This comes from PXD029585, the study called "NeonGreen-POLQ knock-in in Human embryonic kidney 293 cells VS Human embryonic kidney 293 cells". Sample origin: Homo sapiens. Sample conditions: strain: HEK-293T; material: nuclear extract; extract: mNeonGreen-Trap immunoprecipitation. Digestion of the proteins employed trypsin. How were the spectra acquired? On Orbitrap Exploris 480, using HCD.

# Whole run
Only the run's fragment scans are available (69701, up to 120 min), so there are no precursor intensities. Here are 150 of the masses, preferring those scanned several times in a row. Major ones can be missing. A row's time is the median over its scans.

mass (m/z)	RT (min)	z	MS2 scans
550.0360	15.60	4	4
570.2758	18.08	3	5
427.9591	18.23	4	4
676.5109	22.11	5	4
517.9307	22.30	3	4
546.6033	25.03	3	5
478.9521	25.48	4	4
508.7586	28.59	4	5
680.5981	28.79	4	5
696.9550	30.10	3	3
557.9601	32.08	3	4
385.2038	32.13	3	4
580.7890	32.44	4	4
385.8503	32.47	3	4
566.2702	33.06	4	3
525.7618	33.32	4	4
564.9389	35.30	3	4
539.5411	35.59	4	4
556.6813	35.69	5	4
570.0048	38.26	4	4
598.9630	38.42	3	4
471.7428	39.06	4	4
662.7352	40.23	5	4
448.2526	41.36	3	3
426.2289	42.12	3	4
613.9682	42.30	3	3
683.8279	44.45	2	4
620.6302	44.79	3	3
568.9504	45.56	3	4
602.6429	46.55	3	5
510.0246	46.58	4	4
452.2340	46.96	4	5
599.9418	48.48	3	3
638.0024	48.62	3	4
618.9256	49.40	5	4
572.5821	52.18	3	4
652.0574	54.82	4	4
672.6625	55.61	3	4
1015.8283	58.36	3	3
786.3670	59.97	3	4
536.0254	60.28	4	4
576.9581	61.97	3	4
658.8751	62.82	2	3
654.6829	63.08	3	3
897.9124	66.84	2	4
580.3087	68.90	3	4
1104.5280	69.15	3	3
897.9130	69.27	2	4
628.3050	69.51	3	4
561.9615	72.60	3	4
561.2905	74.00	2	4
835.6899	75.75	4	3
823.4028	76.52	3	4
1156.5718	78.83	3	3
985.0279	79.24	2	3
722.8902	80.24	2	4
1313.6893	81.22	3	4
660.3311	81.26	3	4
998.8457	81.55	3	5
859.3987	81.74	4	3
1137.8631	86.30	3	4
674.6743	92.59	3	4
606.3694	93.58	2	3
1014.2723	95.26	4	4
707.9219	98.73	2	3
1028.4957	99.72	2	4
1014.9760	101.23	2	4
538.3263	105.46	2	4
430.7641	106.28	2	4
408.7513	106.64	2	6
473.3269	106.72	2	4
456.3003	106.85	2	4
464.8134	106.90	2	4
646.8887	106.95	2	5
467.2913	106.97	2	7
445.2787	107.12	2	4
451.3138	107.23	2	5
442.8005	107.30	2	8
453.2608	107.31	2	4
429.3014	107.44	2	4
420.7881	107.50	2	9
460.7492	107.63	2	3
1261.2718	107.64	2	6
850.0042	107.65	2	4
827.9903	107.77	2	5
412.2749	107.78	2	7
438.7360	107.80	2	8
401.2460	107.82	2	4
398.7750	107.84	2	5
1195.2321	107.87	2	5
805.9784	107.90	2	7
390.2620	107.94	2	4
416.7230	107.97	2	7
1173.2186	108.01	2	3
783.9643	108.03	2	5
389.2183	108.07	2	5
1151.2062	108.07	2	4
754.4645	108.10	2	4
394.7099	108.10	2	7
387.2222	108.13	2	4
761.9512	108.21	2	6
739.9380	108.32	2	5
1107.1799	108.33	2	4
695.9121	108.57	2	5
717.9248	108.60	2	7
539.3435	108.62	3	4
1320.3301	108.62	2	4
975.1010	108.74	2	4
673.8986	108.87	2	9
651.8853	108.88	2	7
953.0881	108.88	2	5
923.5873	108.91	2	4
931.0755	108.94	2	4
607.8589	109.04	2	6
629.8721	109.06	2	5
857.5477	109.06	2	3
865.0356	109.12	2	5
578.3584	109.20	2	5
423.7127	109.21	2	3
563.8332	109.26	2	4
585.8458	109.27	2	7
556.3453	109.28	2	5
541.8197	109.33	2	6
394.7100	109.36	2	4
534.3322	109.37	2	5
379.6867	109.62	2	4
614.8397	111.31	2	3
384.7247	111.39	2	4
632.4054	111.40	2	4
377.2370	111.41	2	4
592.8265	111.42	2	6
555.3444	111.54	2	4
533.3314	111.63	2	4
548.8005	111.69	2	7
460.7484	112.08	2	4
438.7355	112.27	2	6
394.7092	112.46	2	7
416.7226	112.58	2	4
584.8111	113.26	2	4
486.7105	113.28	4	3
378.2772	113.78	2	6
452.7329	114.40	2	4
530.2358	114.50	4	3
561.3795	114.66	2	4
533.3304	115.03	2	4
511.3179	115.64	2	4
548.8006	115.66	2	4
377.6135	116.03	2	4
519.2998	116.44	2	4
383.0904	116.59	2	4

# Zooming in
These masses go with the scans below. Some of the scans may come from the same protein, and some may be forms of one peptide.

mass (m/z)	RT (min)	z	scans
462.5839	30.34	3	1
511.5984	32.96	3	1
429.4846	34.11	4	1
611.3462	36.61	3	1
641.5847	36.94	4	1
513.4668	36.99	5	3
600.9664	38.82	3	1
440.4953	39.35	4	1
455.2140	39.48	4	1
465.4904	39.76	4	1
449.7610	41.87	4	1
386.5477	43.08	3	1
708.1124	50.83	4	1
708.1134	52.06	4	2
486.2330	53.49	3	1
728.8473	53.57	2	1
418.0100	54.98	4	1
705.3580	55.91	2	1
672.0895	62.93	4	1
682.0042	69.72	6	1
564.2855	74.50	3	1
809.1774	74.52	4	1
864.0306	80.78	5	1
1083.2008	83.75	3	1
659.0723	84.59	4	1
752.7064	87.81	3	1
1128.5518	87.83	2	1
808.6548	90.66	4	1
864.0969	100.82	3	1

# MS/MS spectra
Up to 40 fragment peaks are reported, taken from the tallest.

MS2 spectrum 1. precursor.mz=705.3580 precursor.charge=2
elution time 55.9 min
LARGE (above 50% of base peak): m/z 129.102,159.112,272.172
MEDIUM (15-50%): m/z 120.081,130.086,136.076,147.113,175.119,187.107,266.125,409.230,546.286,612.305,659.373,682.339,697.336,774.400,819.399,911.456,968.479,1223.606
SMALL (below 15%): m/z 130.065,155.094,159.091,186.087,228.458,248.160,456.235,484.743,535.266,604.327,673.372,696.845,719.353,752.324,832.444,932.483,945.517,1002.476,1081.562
Matched peaks: 120.081 -> imm F, 129.102 -> y1-H2O, 130.086 -> y1-NH3, 147.113 -> y1, 159.112 -> a2, 187.107 -> b2, 248.160 -> y2, 535.266 -> y5, 612.305 -> y11 2+, 682.339 -> y6, 696.845 -> parent-NH3 2+, 819.399 -> y7, 932.483 -> y8, 1223.606 -> y11
Candidate: SVSGFLHFDTATK
Posterior probability: 0.99
Further peaks fit a co-eluting peptide: HQATGELDDAKIIDGLTGEK/3 at m/z 704.36, with 266.125 -> b2, 604.327 -> y6, 719.353 -> y7, 832.444 -> y8, 945.517 -> y9

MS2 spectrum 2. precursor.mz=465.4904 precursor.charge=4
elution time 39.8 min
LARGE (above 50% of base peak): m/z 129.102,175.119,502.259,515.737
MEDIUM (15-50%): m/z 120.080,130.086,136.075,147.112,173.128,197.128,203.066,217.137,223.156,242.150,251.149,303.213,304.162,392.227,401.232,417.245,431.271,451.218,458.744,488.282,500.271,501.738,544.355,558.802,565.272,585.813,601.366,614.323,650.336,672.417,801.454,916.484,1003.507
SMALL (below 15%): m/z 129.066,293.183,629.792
Matched peaks: 175.119 -> y1, 223.156 -> a2, 251.149 -> b2, 304.162 -> y2, 417.245 -> y3, 451.218 -> b9 2+, 488.282 -> y4, 515.737 -> b10 2+, 565.272 -> b11 2+, 601.366 -> y5, 629.792 -> b12 2+
Candidate: HLAQEHAGGEVELAIER
Posterior probability: 0.99
Further peaks fit a co-eluting peptide: LKEELQLSDEQLQKR/4 at m/z 465.01, with 303.213 -> y2, 431.271 -> y3, 500.271 -> b4, 544.355 -> y4, 672.417 -> y5, 801.454 -> y6, 916.484 -> y7

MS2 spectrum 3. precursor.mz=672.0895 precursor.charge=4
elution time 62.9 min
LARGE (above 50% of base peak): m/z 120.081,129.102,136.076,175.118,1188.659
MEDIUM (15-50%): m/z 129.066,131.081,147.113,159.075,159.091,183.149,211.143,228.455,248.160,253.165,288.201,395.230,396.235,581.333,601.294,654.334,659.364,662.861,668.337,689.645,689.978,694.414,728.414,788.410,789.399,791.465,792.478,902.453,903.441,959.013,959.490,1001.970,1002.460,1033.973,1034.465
Matched peaks: 120.081 -> imm F, 129.102 -> y1-H2O, 131.081 -> a2, 147.113 -> y1, 159.075 -> b2, 248.160 -> y2, 395.230 -> y3, 396.235 -> y7 2+, 581.333 -> y5, 601.294 -> b6, 694.414 -> y6, 791.465 -> y7, 902.453 -> y17 2+, 1188.659 -> y12
Candidate: GTGKEQAPLEMSMHPAASAPLSVFTK
Posterior probability: 0.90

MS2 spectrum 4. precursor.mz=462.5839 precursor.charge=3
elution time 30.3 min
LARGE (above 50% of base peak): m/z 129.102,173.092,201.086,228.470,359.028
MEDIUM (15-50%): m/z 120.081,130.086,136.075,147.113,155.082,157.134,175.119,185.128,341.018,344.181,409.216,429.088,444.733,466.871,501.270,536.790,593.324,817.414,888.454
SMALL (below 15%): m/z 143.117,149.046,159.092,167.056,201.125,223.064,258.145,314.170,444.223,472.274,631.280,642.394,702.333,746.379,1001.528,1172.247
Matched peaks: 129.102 -> y1-H2O, 130.086 -> y1-NH3, 147.113 -> y1, 173.092 -> a2, 201.086 -> b2, 258.145 -> y2-H2O, 314.170 -> b3, 409.216 -> y7 2+, 444.733 -> y8 2+, 501.270 -> y9 2+, 536.790 -> y10 2+, 593.324 -> y11 2+, 746.379 -> y6, 817.414 -> y7, 888.454 -> y8, 1001.528 -> y9
Candidate: AELALAAGRQEEK
Posterior probability: 0.99

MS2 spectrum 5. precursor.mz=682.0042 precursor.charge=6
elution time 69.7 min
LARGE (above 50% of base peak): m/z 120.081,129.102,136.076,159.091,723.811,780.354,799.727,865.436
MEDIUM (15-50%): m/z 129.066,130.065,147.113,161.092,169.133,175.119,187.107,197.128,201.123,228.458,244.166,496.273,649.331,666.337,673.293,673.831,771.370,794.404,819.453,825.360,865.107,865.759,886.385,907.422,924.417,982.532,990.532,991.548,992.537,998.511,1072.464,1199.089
Matched peaks: 120.081 -> imm F, 129.102 -> y1-H2O, 136.076 -> imm Y, 147.113 -> y1, 159.091 -> imm W, 799.727 -> y18 3+, 819.453 -> y6, 865.107 -> y20 3+, 865.436 -> y20 3+ M+1, 924.417 -> b9, 982.532 -> y7, 1199.089 -> y18 2+
Candidate: VNGSSHVENIQGAGGSPVSWEHFFHSLMLYHEHLRK
Posterior probability: 0.60

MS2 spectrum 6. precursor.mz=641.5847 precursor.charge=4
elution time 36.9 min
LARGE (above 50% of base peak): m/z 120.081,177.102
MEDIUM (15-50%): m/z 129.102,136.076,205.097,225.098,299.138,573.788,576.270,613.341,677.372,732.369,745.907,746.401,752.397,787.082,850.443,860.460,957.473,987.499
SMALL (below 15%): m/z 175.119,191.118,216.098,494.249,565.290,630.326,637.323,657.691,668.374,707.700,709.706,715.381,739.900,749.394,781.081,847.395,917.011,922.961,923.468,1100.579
Matched peaks: 120.081 -> imm F, 129.102 -> y1-H2O, 136.076 -> imm Y, 177.102 -> a2, 205.097 -> b2, 216.098 -> SQ internal, 225.098 -> SH internal, 494.249 -> y8 2+, 637.323 -> parent-NH3 4+, 715.381 -> y18 3+, 732.369 -> b13 2+, 739.900 -> y12 2+, 749.394 -> y6, 787.082 -> y20 3+, 850.443 -> y7, 860.460 -> y14 2+, 917.011 -> y15 2+, 957.473 -> b9, 987.499 -> y8, 1100.579 -> y9
Candidate: GFSQSSHLIQHQIIHTGERPYK
Posterior probability: 0.90

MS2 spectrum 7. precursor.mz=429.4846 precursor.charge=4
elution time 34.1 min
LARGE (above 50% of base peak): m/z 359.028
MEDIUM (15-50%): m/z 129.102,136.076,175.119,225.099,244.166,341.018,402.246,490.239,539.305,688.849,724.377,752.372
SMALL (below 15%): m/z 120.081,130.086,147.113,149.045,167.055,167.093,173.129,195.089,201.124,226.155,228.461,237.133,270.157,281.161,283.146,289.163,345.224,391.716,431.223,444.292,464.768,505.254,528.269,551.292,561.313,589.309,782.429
Matched peaks: 175.119 -> y1, 345.224 -> y3, 391.716 -> y8 2+, 444.292 -> y4, 782.429 -> y8
Candidate: M(+15.99)AHHTLLLGSGHVGLR
Posterior probability: 0.90

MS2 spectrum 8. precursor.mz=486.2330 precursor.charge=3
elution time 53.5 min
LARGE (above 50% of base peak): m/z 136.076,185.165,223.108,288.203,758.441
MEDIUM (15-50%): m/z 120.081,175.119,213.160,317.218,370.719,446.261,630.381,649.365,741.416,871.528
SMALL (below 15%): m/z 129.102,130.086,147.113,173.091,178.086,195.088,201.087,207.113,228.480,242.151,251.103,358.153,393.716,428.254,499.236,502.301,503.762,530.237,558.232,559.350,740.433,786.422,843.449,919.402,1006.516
Matched peaks: 120.081 -> imm F, 136.076 -> imm Y, 173.091 -> AE-CO internal, 175.119 -> y1, 195.088 -> GH internal, 201.087 -> AE internal, 223.108 -> a2, 251.103 -> b2, 288.203 -> y2, 358.153 -> YGH internal, 393.716 -> y6 2+, 502.301 -> y4, 503.762 -> y8 2+, 649.365 -> y5, 786.422 -> y6, 843.449 -> y7, 1006.516 -> y8
Candidate: SYAEYGHFVDIR
Posterior probability: 0.99
Further peaks fit a co-eluting peptide: VLQALEGLK/2 at m/z 485.80, with 147.113 -> y1, 213.160 -> b2, 317.218 -> y3, 446.261 -> y4, 630.381 -> y6, 758.441 -> y7, 871.528 -> y8

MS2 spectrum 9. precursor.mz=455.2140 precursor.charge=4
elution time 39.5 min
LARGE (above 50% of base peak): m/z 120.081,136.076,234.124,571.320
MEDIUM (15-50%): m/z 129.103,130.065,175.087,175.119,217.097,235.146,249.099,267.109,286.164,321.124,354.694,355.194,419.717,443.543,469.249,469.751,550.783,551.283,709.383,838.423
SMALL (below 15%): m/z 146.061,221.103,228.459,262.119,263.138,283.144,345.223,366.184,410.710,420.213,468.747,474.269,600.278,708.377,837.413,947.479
Matched peaks: 120.081 -> imm F, 136.076 -> imm Y, 175.119 -> y1, 600.278 -> y4, 837.413 -> b7-H2O
Candidate: HLRDFGEEHPFYDR
Posterior probability: 0.60
Further peaks fit a co-eluting peptide: NFYVEHPEVAR/3 at m/z 454.23, with 262.119 -> b2, 345.223 -> y3, 474.269 -> y4, 571.320 -> y5, 708.377 -> y6

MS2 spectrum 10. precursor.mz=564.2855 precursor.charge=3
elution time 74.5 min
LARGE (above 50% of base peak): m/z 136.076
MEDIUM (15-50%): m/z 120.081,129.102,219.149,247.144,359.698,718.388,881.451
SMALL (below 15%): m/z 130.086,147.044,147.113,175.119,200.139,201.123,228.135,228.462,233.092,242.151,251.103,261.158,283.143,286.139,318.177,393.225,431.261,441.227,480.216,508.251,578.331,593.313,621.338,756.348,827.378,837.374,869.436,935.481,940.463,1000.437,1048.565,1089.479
Matched peaks: 120.081 -> imm F, 129.102 -> y1-H2O, 130.086 -> y1-NH3, 136.076 -> imm Y, 147.113 -> y1, 200.139 -> NL-CO internal, 228.135 -> NL internal, 251.103 -> a2, 261.158 -> y2, 318.177 -> y3, 431.261 -> y4, 578.331 -> y5, 593.313 -> y10 2+, 935.481 -> y8, 1000.437 -> b8, 1048.565 -> y9
Candidate: YDNLHLEDLFIGNK
Posterior probability: 0.99

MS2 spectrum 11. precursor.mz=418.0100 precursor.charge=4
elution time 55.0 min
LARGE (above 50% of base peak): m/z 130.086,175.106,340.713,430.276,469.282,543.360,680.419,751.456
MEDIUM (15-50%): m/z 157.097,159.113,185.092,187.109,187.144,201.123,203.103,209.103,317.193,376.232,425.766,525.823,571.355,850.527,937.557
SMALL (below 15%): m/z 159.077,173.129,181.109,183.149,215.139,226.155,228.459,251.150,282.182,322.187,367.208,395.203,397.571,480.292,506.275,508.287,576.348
Matched peaks: 130.086 -> y1-NH3, 571.355 -> y6
Candidate: VHGPLSLLAPLPAAGKK
Posterior probability: 0.60
Further peaks fit a co-eluting peptide: TTISVAHLLAAR/3 at m/z 418.25, with 203.103 -> b2, 317.193 -> y3, 430.276 -> y4, 543.360 -> y5, 680.419 -> y6, 751.456 -> y7, 850.527 -> y8, 937.557 -> y9

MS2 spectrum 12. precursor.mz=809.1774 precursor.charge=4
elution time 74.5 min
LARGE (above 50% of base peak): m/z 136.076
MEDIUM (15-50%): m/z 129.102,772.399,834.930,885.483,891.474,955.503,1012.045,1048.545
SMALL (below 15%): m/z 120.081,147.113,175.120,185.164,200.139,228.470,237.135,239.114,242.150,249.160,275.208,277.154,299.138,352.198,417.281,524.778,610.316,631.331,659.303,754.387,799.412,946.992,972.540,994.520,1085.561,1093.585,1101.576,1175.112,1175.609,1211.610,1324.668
Matched peaks: 129.102 -> y1-H2O, 136.076 -> imm Y, 147.113 -> y1, 200.139 -> AK internal, 239.114 -> b2, 242.150 -> LQ internal, 249.160 -> LY-CO internal, 275.208 -> y2, 277.154 -> LY internal, 352.198 -> b3, 417.281 -> y4, 524.778 -> b9 2+, 754.387 -> b7-H2O, 772.399 -> b7, 799.412 -> y14 2+, 834.930 -> y15 2+, 885.483 -> b8, 891.474 -> y16 2+, 946.992 -> y17-NH3 2+, 955.503 -> y17 2+, 972.540 -> y9, 1012.045 -> y18 2+, 1048.545 -> b9, 1093.585 -> y19 2+, 1101.576 -> y10, 1175.112 -> y20 2+, 1175.609 -> y20 2+ M+1, 1211.610 -> b10
Candidate: THLYGSLLYYLQIAQRPDEPDTLEAAKK
Posterior probability: 0.99

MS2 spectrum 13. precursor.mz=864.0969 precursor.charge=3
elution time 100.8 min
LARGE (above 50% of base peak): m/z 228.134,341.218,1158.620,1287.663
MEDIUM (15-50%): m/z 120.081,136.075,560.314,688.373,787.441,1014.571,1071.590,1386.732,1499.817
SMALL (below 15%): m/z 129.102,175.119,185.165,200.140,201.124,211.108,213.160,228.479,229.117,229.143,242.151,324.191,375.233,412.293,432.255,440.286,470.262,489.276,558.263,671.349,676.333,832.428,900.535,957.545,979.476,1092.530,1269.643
Matched peaks: 129.102 -> a2, 175.119 -> y1, 375.233 -> y3, 676.333 -> y5, 832.428 -> y7, 979.476 -> y8
Candidate: GVIPMNAKDLEEALEM(+15.99)GVDWSLR picked at isotope +1
Posterior probability: 0.55

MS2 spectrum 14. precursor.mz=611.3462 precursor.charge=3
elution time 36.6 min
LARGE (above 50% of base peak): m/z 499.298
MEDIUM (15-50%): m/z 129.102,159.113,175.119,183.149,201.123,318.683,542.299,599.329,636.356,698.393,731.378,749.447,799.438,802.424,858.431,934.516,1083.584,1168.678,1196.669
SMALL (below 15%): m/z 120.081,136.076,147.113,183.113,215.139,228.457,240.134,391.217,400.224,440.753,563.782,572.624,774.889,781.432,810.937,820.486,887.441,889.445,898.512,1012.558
Matched peaks: 175.119 -> y1, 183.113 -> VT-H2O internal, 201.123 -> VT internal, 318.683 -> y6 2+, 391.217 -> b8-H2O 2+, 400.224 -> b8 2+, 440.753 -> b9-H2O 2+, 499.298 -> y5, 542.299 -> b5, 599.329 -> b6, 636.356 -> y6, 698.393 -> b7, 749.447 -> y7, 781.432 -> b8-H2O, 799.438 -> b8, 820.486 -> y8, 898.512 -> b9, 934.516 -> y9, 1012.558 -> b10, 1083.584 -> b11, 1168.678 -> a12, 1196.669 -> b12
Candidate: RLQGSGVTVNALHPGVAR
Posterior probability: 0.99

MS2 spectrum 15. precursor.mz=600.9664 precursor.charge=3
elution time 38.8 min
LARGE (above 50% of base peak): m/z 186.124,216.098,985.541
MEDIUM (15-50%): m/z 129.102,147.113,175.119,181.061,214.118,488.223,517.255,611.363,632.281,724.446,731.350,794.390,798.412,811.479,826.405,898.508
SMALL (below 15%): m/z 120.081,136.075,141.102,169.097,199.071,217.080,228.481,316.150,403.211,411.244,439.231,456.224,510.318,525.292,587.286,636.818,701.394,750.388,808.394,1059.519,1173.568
Matched peaks: 129.102 -> y1-H2O, 147.113 -> y1, 186.124 -> a2, 214.118 -> b2, 316.150 -> VTD internal, 587.286 -> y11 2+, 636.818 -> y12 2+, 794.390 -> y15 2+, 1059.519 -> y10, 1173.568 -> y11
Candidate: NVTDVVNTCHDAGISKK
Posterior probability: 0.90
Further peaks fit a co-eluting peptide: IERPGEGSPM(+15.99)VDNPMR/3 at m/z 600.95, with 175.119 -> y1, 403.211 -> y3, 517.255 -> y4, 632.281 -> y5, 731.350 -> y6, 826.405 -> b8

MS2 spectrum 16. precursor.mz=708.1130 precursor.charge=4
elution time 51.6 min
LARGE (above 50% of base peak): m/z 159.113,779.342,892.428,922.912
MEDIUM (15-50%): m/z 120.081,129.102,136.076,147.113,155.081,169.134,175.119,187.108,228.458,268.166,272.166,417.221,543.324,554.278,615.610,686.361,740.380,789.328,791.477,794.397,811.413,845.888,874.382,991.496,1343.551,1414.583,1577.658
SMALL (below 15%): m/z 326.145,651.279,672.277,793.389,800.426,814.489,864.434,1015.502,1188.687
Matched peaks: 120.081 -> imm F, 129.102 -> y1-H2O, 147.113 -> y1, 791.477 -> y7, 800.426 -> b8, 1015.502 -> y19 2+
Candidate: KGTGKEQAPLEMSM(+15.99)HPAASAPLSVFTK
Posterior probability: 0.30
Also possible: KGTGKEQAPLEM(+15.99)SMHPAASAPLSVFTK [0.25]
These differ only in where the modification sits.

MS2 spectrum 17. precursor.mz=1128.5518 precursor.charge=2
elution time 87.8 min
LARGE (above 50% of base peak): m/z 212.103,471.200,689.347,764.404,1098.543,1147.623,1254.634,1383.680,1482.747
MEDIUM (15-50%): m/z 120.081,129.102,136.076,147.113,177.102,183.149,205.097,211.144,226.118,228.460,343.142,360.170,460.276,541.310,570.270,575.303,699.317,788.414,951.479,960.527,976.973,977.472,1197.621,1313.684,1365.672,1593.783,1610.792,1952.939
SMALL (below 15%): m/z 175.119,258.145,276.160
Matched peaks: 120.081 -> imm F, 129.102 -> y1-H2O, 136.076 -> imm Y, 147.113 -> y1, 177.102 -> a2, 205.097 -> b2, 212.103 -> PN internal, 258.145 -> y2-H2O, 343.142 -> PNM internal, 460.276 -> y4, 471.200 -> PNMQ internal, 570.270 -> PNMQV internal, 575.303 -> y5, 689.347 -> y6, 699.317 -> PNMQVE internal, 788.414 -> y7, 951.479 -> y8, 976.973 -> y17 2+, 977.472 -> y17 2+ M+1, 1098.543 -> y9, 1197.621 -> y10, 1254.634 -> y11, 1365.672 -> y12-H2O, 1383.680 -> y12, 1482.747 -> y13, 1593.783 -> y14-NH3, 1610.792 -> y14, 1952.939 -> y17
Candidate: GFVPNMQVEGVFYVNDALEK
Posterior probability: 0.99

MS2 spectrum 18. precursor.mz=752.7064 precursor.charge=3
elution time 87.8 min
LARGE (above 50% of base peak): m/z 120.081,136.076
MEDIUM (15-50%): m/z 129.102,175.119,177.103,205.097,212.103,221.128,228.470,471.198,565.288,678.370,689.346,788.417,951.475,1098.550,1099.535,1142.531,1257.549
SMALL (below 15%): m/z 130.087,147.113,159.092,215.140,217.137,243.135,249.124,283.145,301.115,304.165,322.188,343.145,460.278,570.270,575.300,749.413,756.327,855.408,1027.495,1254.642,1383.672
The same neutral mass as scan 17, in a different charge state and at about the same time. Shared peaks include that scan's y4, y5, y6, y7, y8, y9, y11 and y12.
Matched peaks: 120.081 -> imm F, 129.102 -> y1-H2O, 130.087 -> y1-NH3, 136.076 -> imm Y, 147.113 -> y1, 177.103 -> a2, 205.097 -> b2, 212.103 -> PN internal, 215.140 -> LE-CO internal, 243.135 -> LE internal, 301.115 -> NDA internal, 304.165 -> b3, 343.145 -> PNM internal, 460.278 -> y4, 570.270 -> PNMQV internal, 575.300 -> y5, 689.346 -> y6, 788.417 -> y7, 855.408 -> b8-H2O, 951.475 -> y8, 1098.550 -> y9, 1254.642 -> y11, 1383.672 -> y12
Candidate: GFVPNMQVEGVFYVNDALEK
Posterior probability: 0.99

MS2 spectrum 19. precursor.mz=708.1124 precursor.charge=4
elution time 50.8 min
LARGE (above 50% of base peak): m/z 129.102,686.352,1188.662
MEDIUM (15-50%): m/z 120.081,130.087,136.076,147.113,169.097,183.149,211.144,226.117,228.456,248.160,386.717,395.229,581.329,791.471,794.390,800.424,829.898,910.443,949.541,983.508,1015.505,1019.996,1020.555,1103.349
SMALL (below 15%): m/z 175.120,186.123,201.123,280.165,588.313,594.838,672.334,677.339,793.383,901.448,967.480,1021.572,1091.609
Relative to scan 3, this peptide measures about 144.09 Da heavier. Shared peaks include that scan's y1, y2, y3, y5, y7 and y12.
Matched peaks: 120.081 -> imm F, 129.102 -> y1-H2O, 130.087 -> y1-NH3, 147.113 -> y1, 169.097 -> b2-NH3, 183.149 -> PL-CO internal, 186.123 -> b2, 201.123 -> LS internal, 211.144 -> PL internal, 248.160 -> y2, 395.229 -> y3, 581.329 -> y5, 594.838 -> y12 2+, 677.339 -> y19 3+, 791.471 -> y7, 800.424 -> b8, 901.448 -> y17-H2O 2+, 910.443 -> y17 2+, 949.541 -> y9, 983.508 -> y19-CH4SO 2+, 1015.505 -> y19 2+, 1019.996 -> b20 2+, 1020.555 -> y10, 1091.609 -> y11, 1188.662 -> y12
Candidate: KGTGKEQAPLEM(+15.99)SMHPAASAPLSVFTK
Posterior probability: 0.55
Also possible: KGTGKEQAPLEMSM(+15.99)HPAASAPLSVFTK [0.35]
These differ only in where the modification sits.

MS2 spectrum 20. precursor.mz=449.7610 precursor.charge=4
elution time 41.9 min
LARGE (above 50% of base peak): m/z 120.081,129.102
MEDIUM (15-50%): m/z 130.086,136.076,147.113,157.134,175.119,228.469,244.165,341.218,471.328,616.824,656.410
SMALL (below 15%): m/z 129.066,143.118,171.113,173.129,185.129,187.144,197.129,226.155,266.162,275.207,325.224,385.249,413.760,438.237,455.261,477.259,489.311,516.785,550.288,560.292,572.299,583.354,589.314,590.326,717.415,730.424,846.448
Matched peaks: 120.081 -> imm F, 129.102 -> y1-H2O, 130.086 -> y1-NH3, 147.113 -> y1, 171.113 -> y3 2+, 226.155 -> y2-H2O, 244.165 -> y2, 266.162 -> b2, 341.218 -> y3, 438.237 -> y4-NH3, 455.261 -> y4, 477.259 -> b8 2+, 583.354 -> y5, 589.314 -> b5-NH3, 730.424 -> y6
Candidate: KHKPDFISLFKNPPK
Posterior probability: 0.99

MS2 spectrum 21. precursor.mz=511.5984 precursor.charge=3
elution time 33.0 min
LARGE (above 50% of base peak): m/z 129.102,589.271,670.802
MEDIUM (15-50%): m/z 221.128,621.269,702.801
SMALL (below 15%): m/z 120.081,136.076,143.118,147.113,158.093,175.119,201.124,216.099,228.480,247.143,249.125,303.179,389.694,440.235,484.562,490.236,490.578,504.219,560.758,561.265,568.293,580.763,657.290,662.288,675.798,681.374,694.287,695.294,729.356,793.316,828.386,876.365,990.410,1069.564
Matched peaks: 120.081 -> imm F, 158.093 -> y1-NH3, 175.119 -> y1, 221.128 -> a2, 249.125 -> b2, 303.179 -> y2, 440.235 -> y3, 568.293 -> y4, 681.374 -> y5, 1069.564 -> y9
Candidate: TFSQSSTLIQHQR
Posterior probability: 0.99

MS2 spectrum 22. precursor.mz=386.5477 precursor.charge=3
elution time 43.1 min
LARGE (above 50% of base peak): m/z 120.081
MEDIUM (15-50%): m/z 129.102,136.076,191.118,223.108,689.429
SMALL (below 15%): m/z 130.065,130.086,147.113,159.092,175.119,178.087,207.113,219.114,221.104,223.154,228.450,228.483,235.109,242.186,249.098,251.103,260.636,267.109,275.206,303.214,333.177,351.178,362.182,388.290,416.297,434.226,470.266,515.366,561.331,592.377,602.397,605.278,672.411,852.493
Matched peaks: 120.081 -> imm F, 129.102 -> y1-H2O, 130.086 -> y1-NH3, 136.076 -> imm Y, 147.113 -> y1, 191.118 -> a2, 207.113 -> FS-CO internal, 219.114 -> b2, 223.108 -> SY-CO internal, 235.109 -> FS internal, 251.103 -> SY internal, 303.214 -> y2, 416.297 -> y3, 470.266 -> y8 2+, 515.366 -> y4, 602.397 -> y5, 689.429 -> y6, 852.493 -> y7
Candidate: AFSYSSVLRK
Posterior probability: 0.99

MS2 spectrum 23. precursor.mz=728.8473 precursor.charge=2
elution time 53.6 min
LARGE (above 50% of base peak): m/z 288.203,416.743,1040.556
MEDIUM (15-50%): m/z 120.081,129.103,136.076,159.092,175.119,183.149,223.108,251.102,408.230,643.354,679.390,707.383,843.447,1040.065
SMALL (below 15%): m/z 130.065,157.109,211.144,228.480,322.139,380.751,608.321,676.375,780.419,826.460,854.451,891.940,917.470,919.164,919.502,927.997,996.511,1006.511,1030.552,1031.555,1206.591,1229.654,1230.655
Same neutral mass as scan 8, at another charge and at about the same time. Recurring here: that scan's b2, y1, y2, y7 and y8.
Matched peaks: 120.081 -> imm F, 136.076 -> imm Y, 157.109 -> y1-H2O, 175.119 -> y1, 223.108 -> a2, 251.102 -> b2, 288.203 -> y2, 322.139 -> b3, 843.447 -> y7, 1006.511 -> y8, 1206.591 -> y10
Candidate: SYAEYGHFVDIR
Posterior probability: 0.99

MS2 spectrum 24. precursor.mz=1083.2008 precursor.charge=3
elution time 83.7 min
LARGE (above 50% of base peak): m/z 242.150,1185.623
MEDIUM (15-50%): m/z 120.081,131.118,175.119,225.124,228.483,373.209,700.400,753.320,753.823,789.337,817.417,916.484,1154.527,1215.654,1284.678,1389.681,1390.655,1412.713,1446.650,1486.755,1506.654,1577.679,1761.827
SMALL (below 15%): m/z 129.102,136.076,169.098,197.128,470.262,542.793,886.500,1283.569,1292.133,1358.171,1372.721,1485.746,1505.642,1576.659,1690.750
Matched peaks: 129.102 -> y1-H2O, 225.124 -> b2-NH3, 242.150 -> b2, 373.209 -> y3, 470.262 -> b4, 700.400 -> y6, 886.500 -> y8, 1215.654 -> y11, 1389.681 -> y25 2+
Candidate: LQIDPVM(+15.99)AETLQMSQAEMSELSVAQKPEK
Posterior probability: 0.30
Also possible: LQIDPVMAETLQM(+15.99)SQAEMSELSVAQKPEK [0.30]; LQIDPVMAETLQMSQAEM(+15.99)SELSVAQKPEK [0.25]
These differ only in where the modification sits.
Further peaks fit a co-eluting peptide: FSDNYYRAEMIDALANSVTPAVSVNNEVR/3 at m/z 1082.52, with 175.119 -> y1, 817.417 -> y7, 916.484 -> y8, 1185.623 -> y11, 1505.642 -> b12

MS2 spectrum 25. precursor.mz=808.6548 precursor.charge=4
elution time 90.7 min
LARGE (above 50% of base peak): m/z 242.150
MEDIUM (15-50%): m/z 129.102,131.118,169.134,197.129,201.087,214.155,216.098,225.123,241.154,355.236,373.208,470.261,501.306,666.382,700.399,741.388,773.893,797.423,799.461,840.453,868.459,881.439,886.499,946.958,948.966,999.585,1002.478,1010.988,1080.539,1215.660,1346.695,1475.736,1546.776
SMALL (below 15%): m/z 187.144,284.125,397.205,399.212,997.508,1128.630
Matched peaks: 129.102 -> y1-H2O, 169.134 -> PV-CO internal, 197.129 -> PV internal, 201.087 -> AE internal, 214.155 -> a2, 216.098 -> SQ internal, 225.123 -> b2-NH3, 242.150 -> b2, 355.236 -> b3, 373.208 -> y3, 470.261 -> b4, 501.306 -> y4, 666.382 -> b6, 700.399 -> y6, 773.893 -> y14 2+, 797.423 -> b7, 799.461 -> y7, 868.459 -> b8, 881.439 -> y16 2+, 886.499 -> y8, 946.958 -> y17 2+, 997.508 -> b9, 999.585 -> y9, 1002.478 -> y18-NH3 2+, 1010.988 -> y18 2+, 1080.539 -> b10-H2O, 1128.630 -> y10, 1215.660 -> y11, 1346.695 -> y12, 1475.736 -> y13, 1546.776 -> y14
Candidate: LQIDPVMAETLQMSQAEMSELSVAQKPEK
Posterior probability: 0.99

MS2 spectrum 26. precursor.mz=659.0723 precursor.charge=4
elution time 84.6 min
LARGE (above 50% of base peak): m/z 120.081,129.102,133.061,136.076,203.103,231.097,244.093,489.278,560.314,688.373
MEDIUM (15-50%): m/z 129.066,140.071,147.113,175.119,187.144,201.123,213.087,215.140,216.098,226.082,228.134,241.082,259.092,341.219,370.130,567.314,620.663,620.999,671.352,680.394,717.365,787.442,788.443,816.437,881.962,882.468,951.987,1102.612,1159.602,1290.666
Matched peaks: 120.081 -> imm F, 129.102 -> y1-H2O, 136.076 -> imm Y, 147.113 -> y1, 203.103 -> a2, 213.087 -> b2-H2O, 231.097 -> b2, 567.314 -> y4, 680.394 -> y5, 951.987 -> y15 2+
Candidate: TEEEEISLIHFFGEEYLEYKK
Posterior probability: 0.90

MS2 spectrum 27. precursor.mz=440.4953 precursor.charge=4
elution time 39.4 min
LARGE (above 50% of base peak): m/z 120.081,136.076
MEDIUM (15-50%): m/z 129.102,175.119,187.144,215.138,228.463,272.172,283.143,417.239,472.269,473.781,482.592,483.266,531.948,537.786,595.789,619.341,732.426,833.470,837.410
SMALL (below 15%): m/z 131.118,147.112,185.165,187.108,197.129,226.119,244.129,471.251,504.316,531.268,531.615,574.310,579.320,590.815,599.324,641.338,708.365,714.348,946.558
Matched peaks: 129.102 -> y1-H2O, 147.112 -> y1, 187.108 -> y2-NH3, 226.119 -> b2-H2O, 244.129 -> b2, 417.239 -> y8 2+, 471.251 -> b4, 473.781 -> y9 2+, 504.316 -> y5, 619.341 -> y6, 714.348 -> b7, 732.426 -> y7, 833.470 -> y8, 946.558 -> y9
Candidate: DKVQAGDVITIDKATGK
Posterior probability: 0.99

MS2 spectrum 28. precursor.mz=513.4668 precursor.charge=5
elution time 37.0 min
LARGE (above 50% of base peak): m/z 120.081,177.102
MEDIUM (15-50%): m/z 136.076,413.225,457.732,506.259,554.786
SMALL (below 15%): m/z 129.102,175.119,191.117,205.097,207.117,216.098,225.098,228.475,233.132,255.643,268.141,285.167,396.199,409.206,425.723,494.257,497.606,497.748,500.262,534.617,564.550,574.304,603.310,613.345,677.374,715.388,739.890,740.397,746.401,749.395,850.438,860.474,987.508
Same neutral mass as scan 6, in a different charge state and at about the same time. Shared peaks include scan 6's b2, y6, y7, y8, y8 2+, y12 2+, y14 2+ and y18 3+.
Matched peaks: 120.081 -> imm F, 129.102 -> y1-H2O, 136.076 -> imm Y, 177.102 -> a2, 205.097 -> b2, 216.098 -> SQ internal, 225.098 -> SH internal, 425.723 -> y7 2+, 494.257 -> y8 2+, 715.388 -> y18 3+, 739.890 -> y12 2+, 740.397 -> y12 2+ M+1, 749.395 -> y6, 850.438 -> y7, 860.474 -> y14 2+, 987.508 -> y8
Candidate: GFSQSSHLIQHQIIHTGERPYK
Posterior probability: 0.85

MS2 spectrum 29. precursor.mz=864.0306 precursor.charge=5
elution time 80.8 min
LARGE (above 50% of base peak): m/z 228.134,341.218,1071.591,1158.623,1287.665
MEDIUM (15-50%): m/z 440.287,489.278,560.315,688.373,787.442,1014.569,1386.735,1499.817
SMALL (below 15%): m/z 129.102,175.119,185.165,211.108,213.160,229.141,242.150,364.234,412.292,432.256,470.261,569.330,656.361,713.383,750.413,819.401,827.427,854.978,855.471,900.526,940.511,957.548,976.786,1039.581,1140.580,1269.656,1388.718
Matched peaks: 129.102 -> y1-H2O, 364.234 -> b3, 819.401 -> y7, 976.786 -> y27 3+
Candidate: LLHLLLDDMPVKPYSDGEGGIEDENRSVSGFLHFDTATK
Posterior probability: 0.60

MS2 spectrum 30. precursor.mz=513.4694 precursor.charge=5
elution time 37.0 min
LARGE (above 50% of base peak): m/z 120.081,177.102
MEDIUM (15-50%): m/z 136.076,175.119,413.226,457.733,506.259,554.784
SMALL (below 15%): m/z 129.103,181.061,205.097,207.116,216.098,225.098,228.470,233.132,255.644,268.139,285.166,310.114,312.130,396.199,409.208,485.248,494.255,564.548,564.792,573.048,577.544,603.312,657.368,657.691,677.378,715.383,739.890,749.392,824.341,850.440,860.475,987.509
The same neutral mass as scan 6, in a different charge state and at about the same time. The peaks in common include scan 6's b2, y6, y7, y8, y8 2+, y12 2+, y14 2+ and y18 3+.
Matched peaks: 120.081 -> imm F, 129.103 -> y1-H2O, 136.076 -> imm Y, 177.102 -> a2, 205.097 -> b2, 216.098 -> SQ internal, 225.098 -> SH internal, 312.130 -> SSH internal, 485.248 -> y8-H2O 2+, 494.255 -> y8 2+, 657.368 -> y16 3+, 715.383 -> y18 3+, 739.890 -> y12 2+, 749.392 -> y6, 850.440 -> y7, 860.475 -> y14 2+, 987.509 -> y8
Candidate: GFSQSSHLIQHQIIHTGERPYK
Posterior probability: 0.90

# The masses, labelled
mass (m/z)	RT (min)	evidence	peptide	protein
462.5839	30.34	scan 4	AELALAAGRQEEK	ZNF579
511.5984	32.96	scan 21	TFSQSSTLIQHQR	ZNF16
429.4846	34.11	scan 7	M(+15.99)AHHTLLLGSGHVGLR	USP21
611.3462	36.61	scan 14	RLQGSGVTVNALHPGVAR	RDH13
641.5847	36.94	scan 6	GFSQSSHLIQHQIIHTGERPYK	ZNF16
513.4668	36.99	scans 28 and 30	GFSQSSHLIQHQIIHTGERPYK	ZNF16
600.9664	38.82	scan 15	NVTDVVNTCHDAGISKK	RTCB
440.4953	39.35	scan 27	DKVQAGDVITIDKATGK	RUVBL2
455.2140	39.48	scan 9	HLRDFGEEHPFYDR (uncertain)	UTP25, if the peptide is right
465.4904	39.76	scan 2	HLAQEHAGGEVELAIER	ZNF579
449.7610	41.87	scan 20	KHKPDFISLFKNPPK	NUP205
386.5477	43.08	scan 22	AFSYSSVLRK	ZNF16
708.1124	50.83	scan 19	KGTGKEQAPLEM(+15.99)SMHPAASAPLSVFTK (site uncertain)	TAF2
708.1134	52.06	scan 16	KGTGKEQAPLEMSM(+15.99)HPAASAPLSVFTK (only a guess)	TAF2, if the peptide is right
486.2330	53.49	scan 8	SYAEYGHFVDIR	TAF2
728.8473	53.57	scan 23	SYAEYGHFVDIR	TAF2
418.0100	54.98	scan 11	VHGPLSLLAPLPAAGKK (uncertain)	ZNF579, if the peptide is right
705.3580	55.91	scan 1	SVSGFLHFDTATK	NUP205
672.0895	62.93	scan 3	GTGKEQAPLEMSMHPAASAPLSVFTK	TAF2
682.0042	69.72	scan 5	VNGSSHVENIQGAGGSPVSWEHFFHSLMLYHEHLRK (uncertain)	NUP205, if the peptide is right
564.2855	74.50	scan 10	YDNLHLEDLFIGNK	NME7
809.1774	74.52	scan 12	THLYGSLLYYLQIAQRPDEPDTLEAAKK	NUP205
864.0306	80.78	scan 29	LLHLLLDDMPVKPYSDGEGGIEDENRSVSGFLHFDTATK (uncertain)	NUP205, if the peptide is right
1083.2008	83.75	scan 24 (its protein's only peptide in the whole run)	LQIDPVM(+15.99)AETLQMSQAEMSELSVAQKPEK (site uncertain)	ZC3H14 (or a close relative) (rests on one peptide)
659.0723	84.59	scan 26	TEEEEISLIHFFGEEYLEYKK	ICMT
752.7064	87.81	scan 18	GFVPNMQVEGVFYVNDALEK	RTCB
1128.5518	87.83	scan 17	GFVPNMQVEGVFYVNDALEK	RTCB
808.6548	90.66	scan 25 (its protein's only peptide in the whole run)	LQIDPVMAETLQMSQAEMSELSVAQKPEK	ZC3H14 (or a close relative) (rests on one peptide)
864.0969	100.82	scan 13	GVIPMNAKDLEEALEM(+15.99)GVDWSLR picked at isotope +1 (uncertain)	RTCB, if the peptide is right

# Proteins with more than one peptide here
- Scans 1, 12 and 20: 3 peptides of Nuclear pore complex protein Nup205 (NUP205, Q92621). These scans cover residues 45-59, 1165-1177 and 1419-1446 of its 2012 residues. Scans 5 and 29 may belong here too.
- Scans 2 and 4: 2 peptides of Zinc finger protein 579 (ZNF579, Q8NAF0). These scans cover residues 118-134 and 208-220 of its 562 residues. Scan 11 may belong here too.
- Scans 3, 8, 19 and 23: 3 peptides of Transcription initiation factor TFIID subunit 2 (TAF2, Q6P1X5). These scans cover residues 876-887 and 1110-1136 of its 1199 residues. Scan 16 may belong here too.
- Scans 6, 21, 22, 28 and 30: 3 peptides of Zinc finger protein 16 (ZNF16, P17020). These scans cover residues 469-478, 553-565 and 609-630 of its 682 residues.
- Scans 15, 17 and 18: 2 peptides of RNA-splicing ligase RtcB homolog (RTCB, Q9Y3I0). These scans cover residues 25-44 and 477-493 of its 505 residues. Scan 13 may belong here too.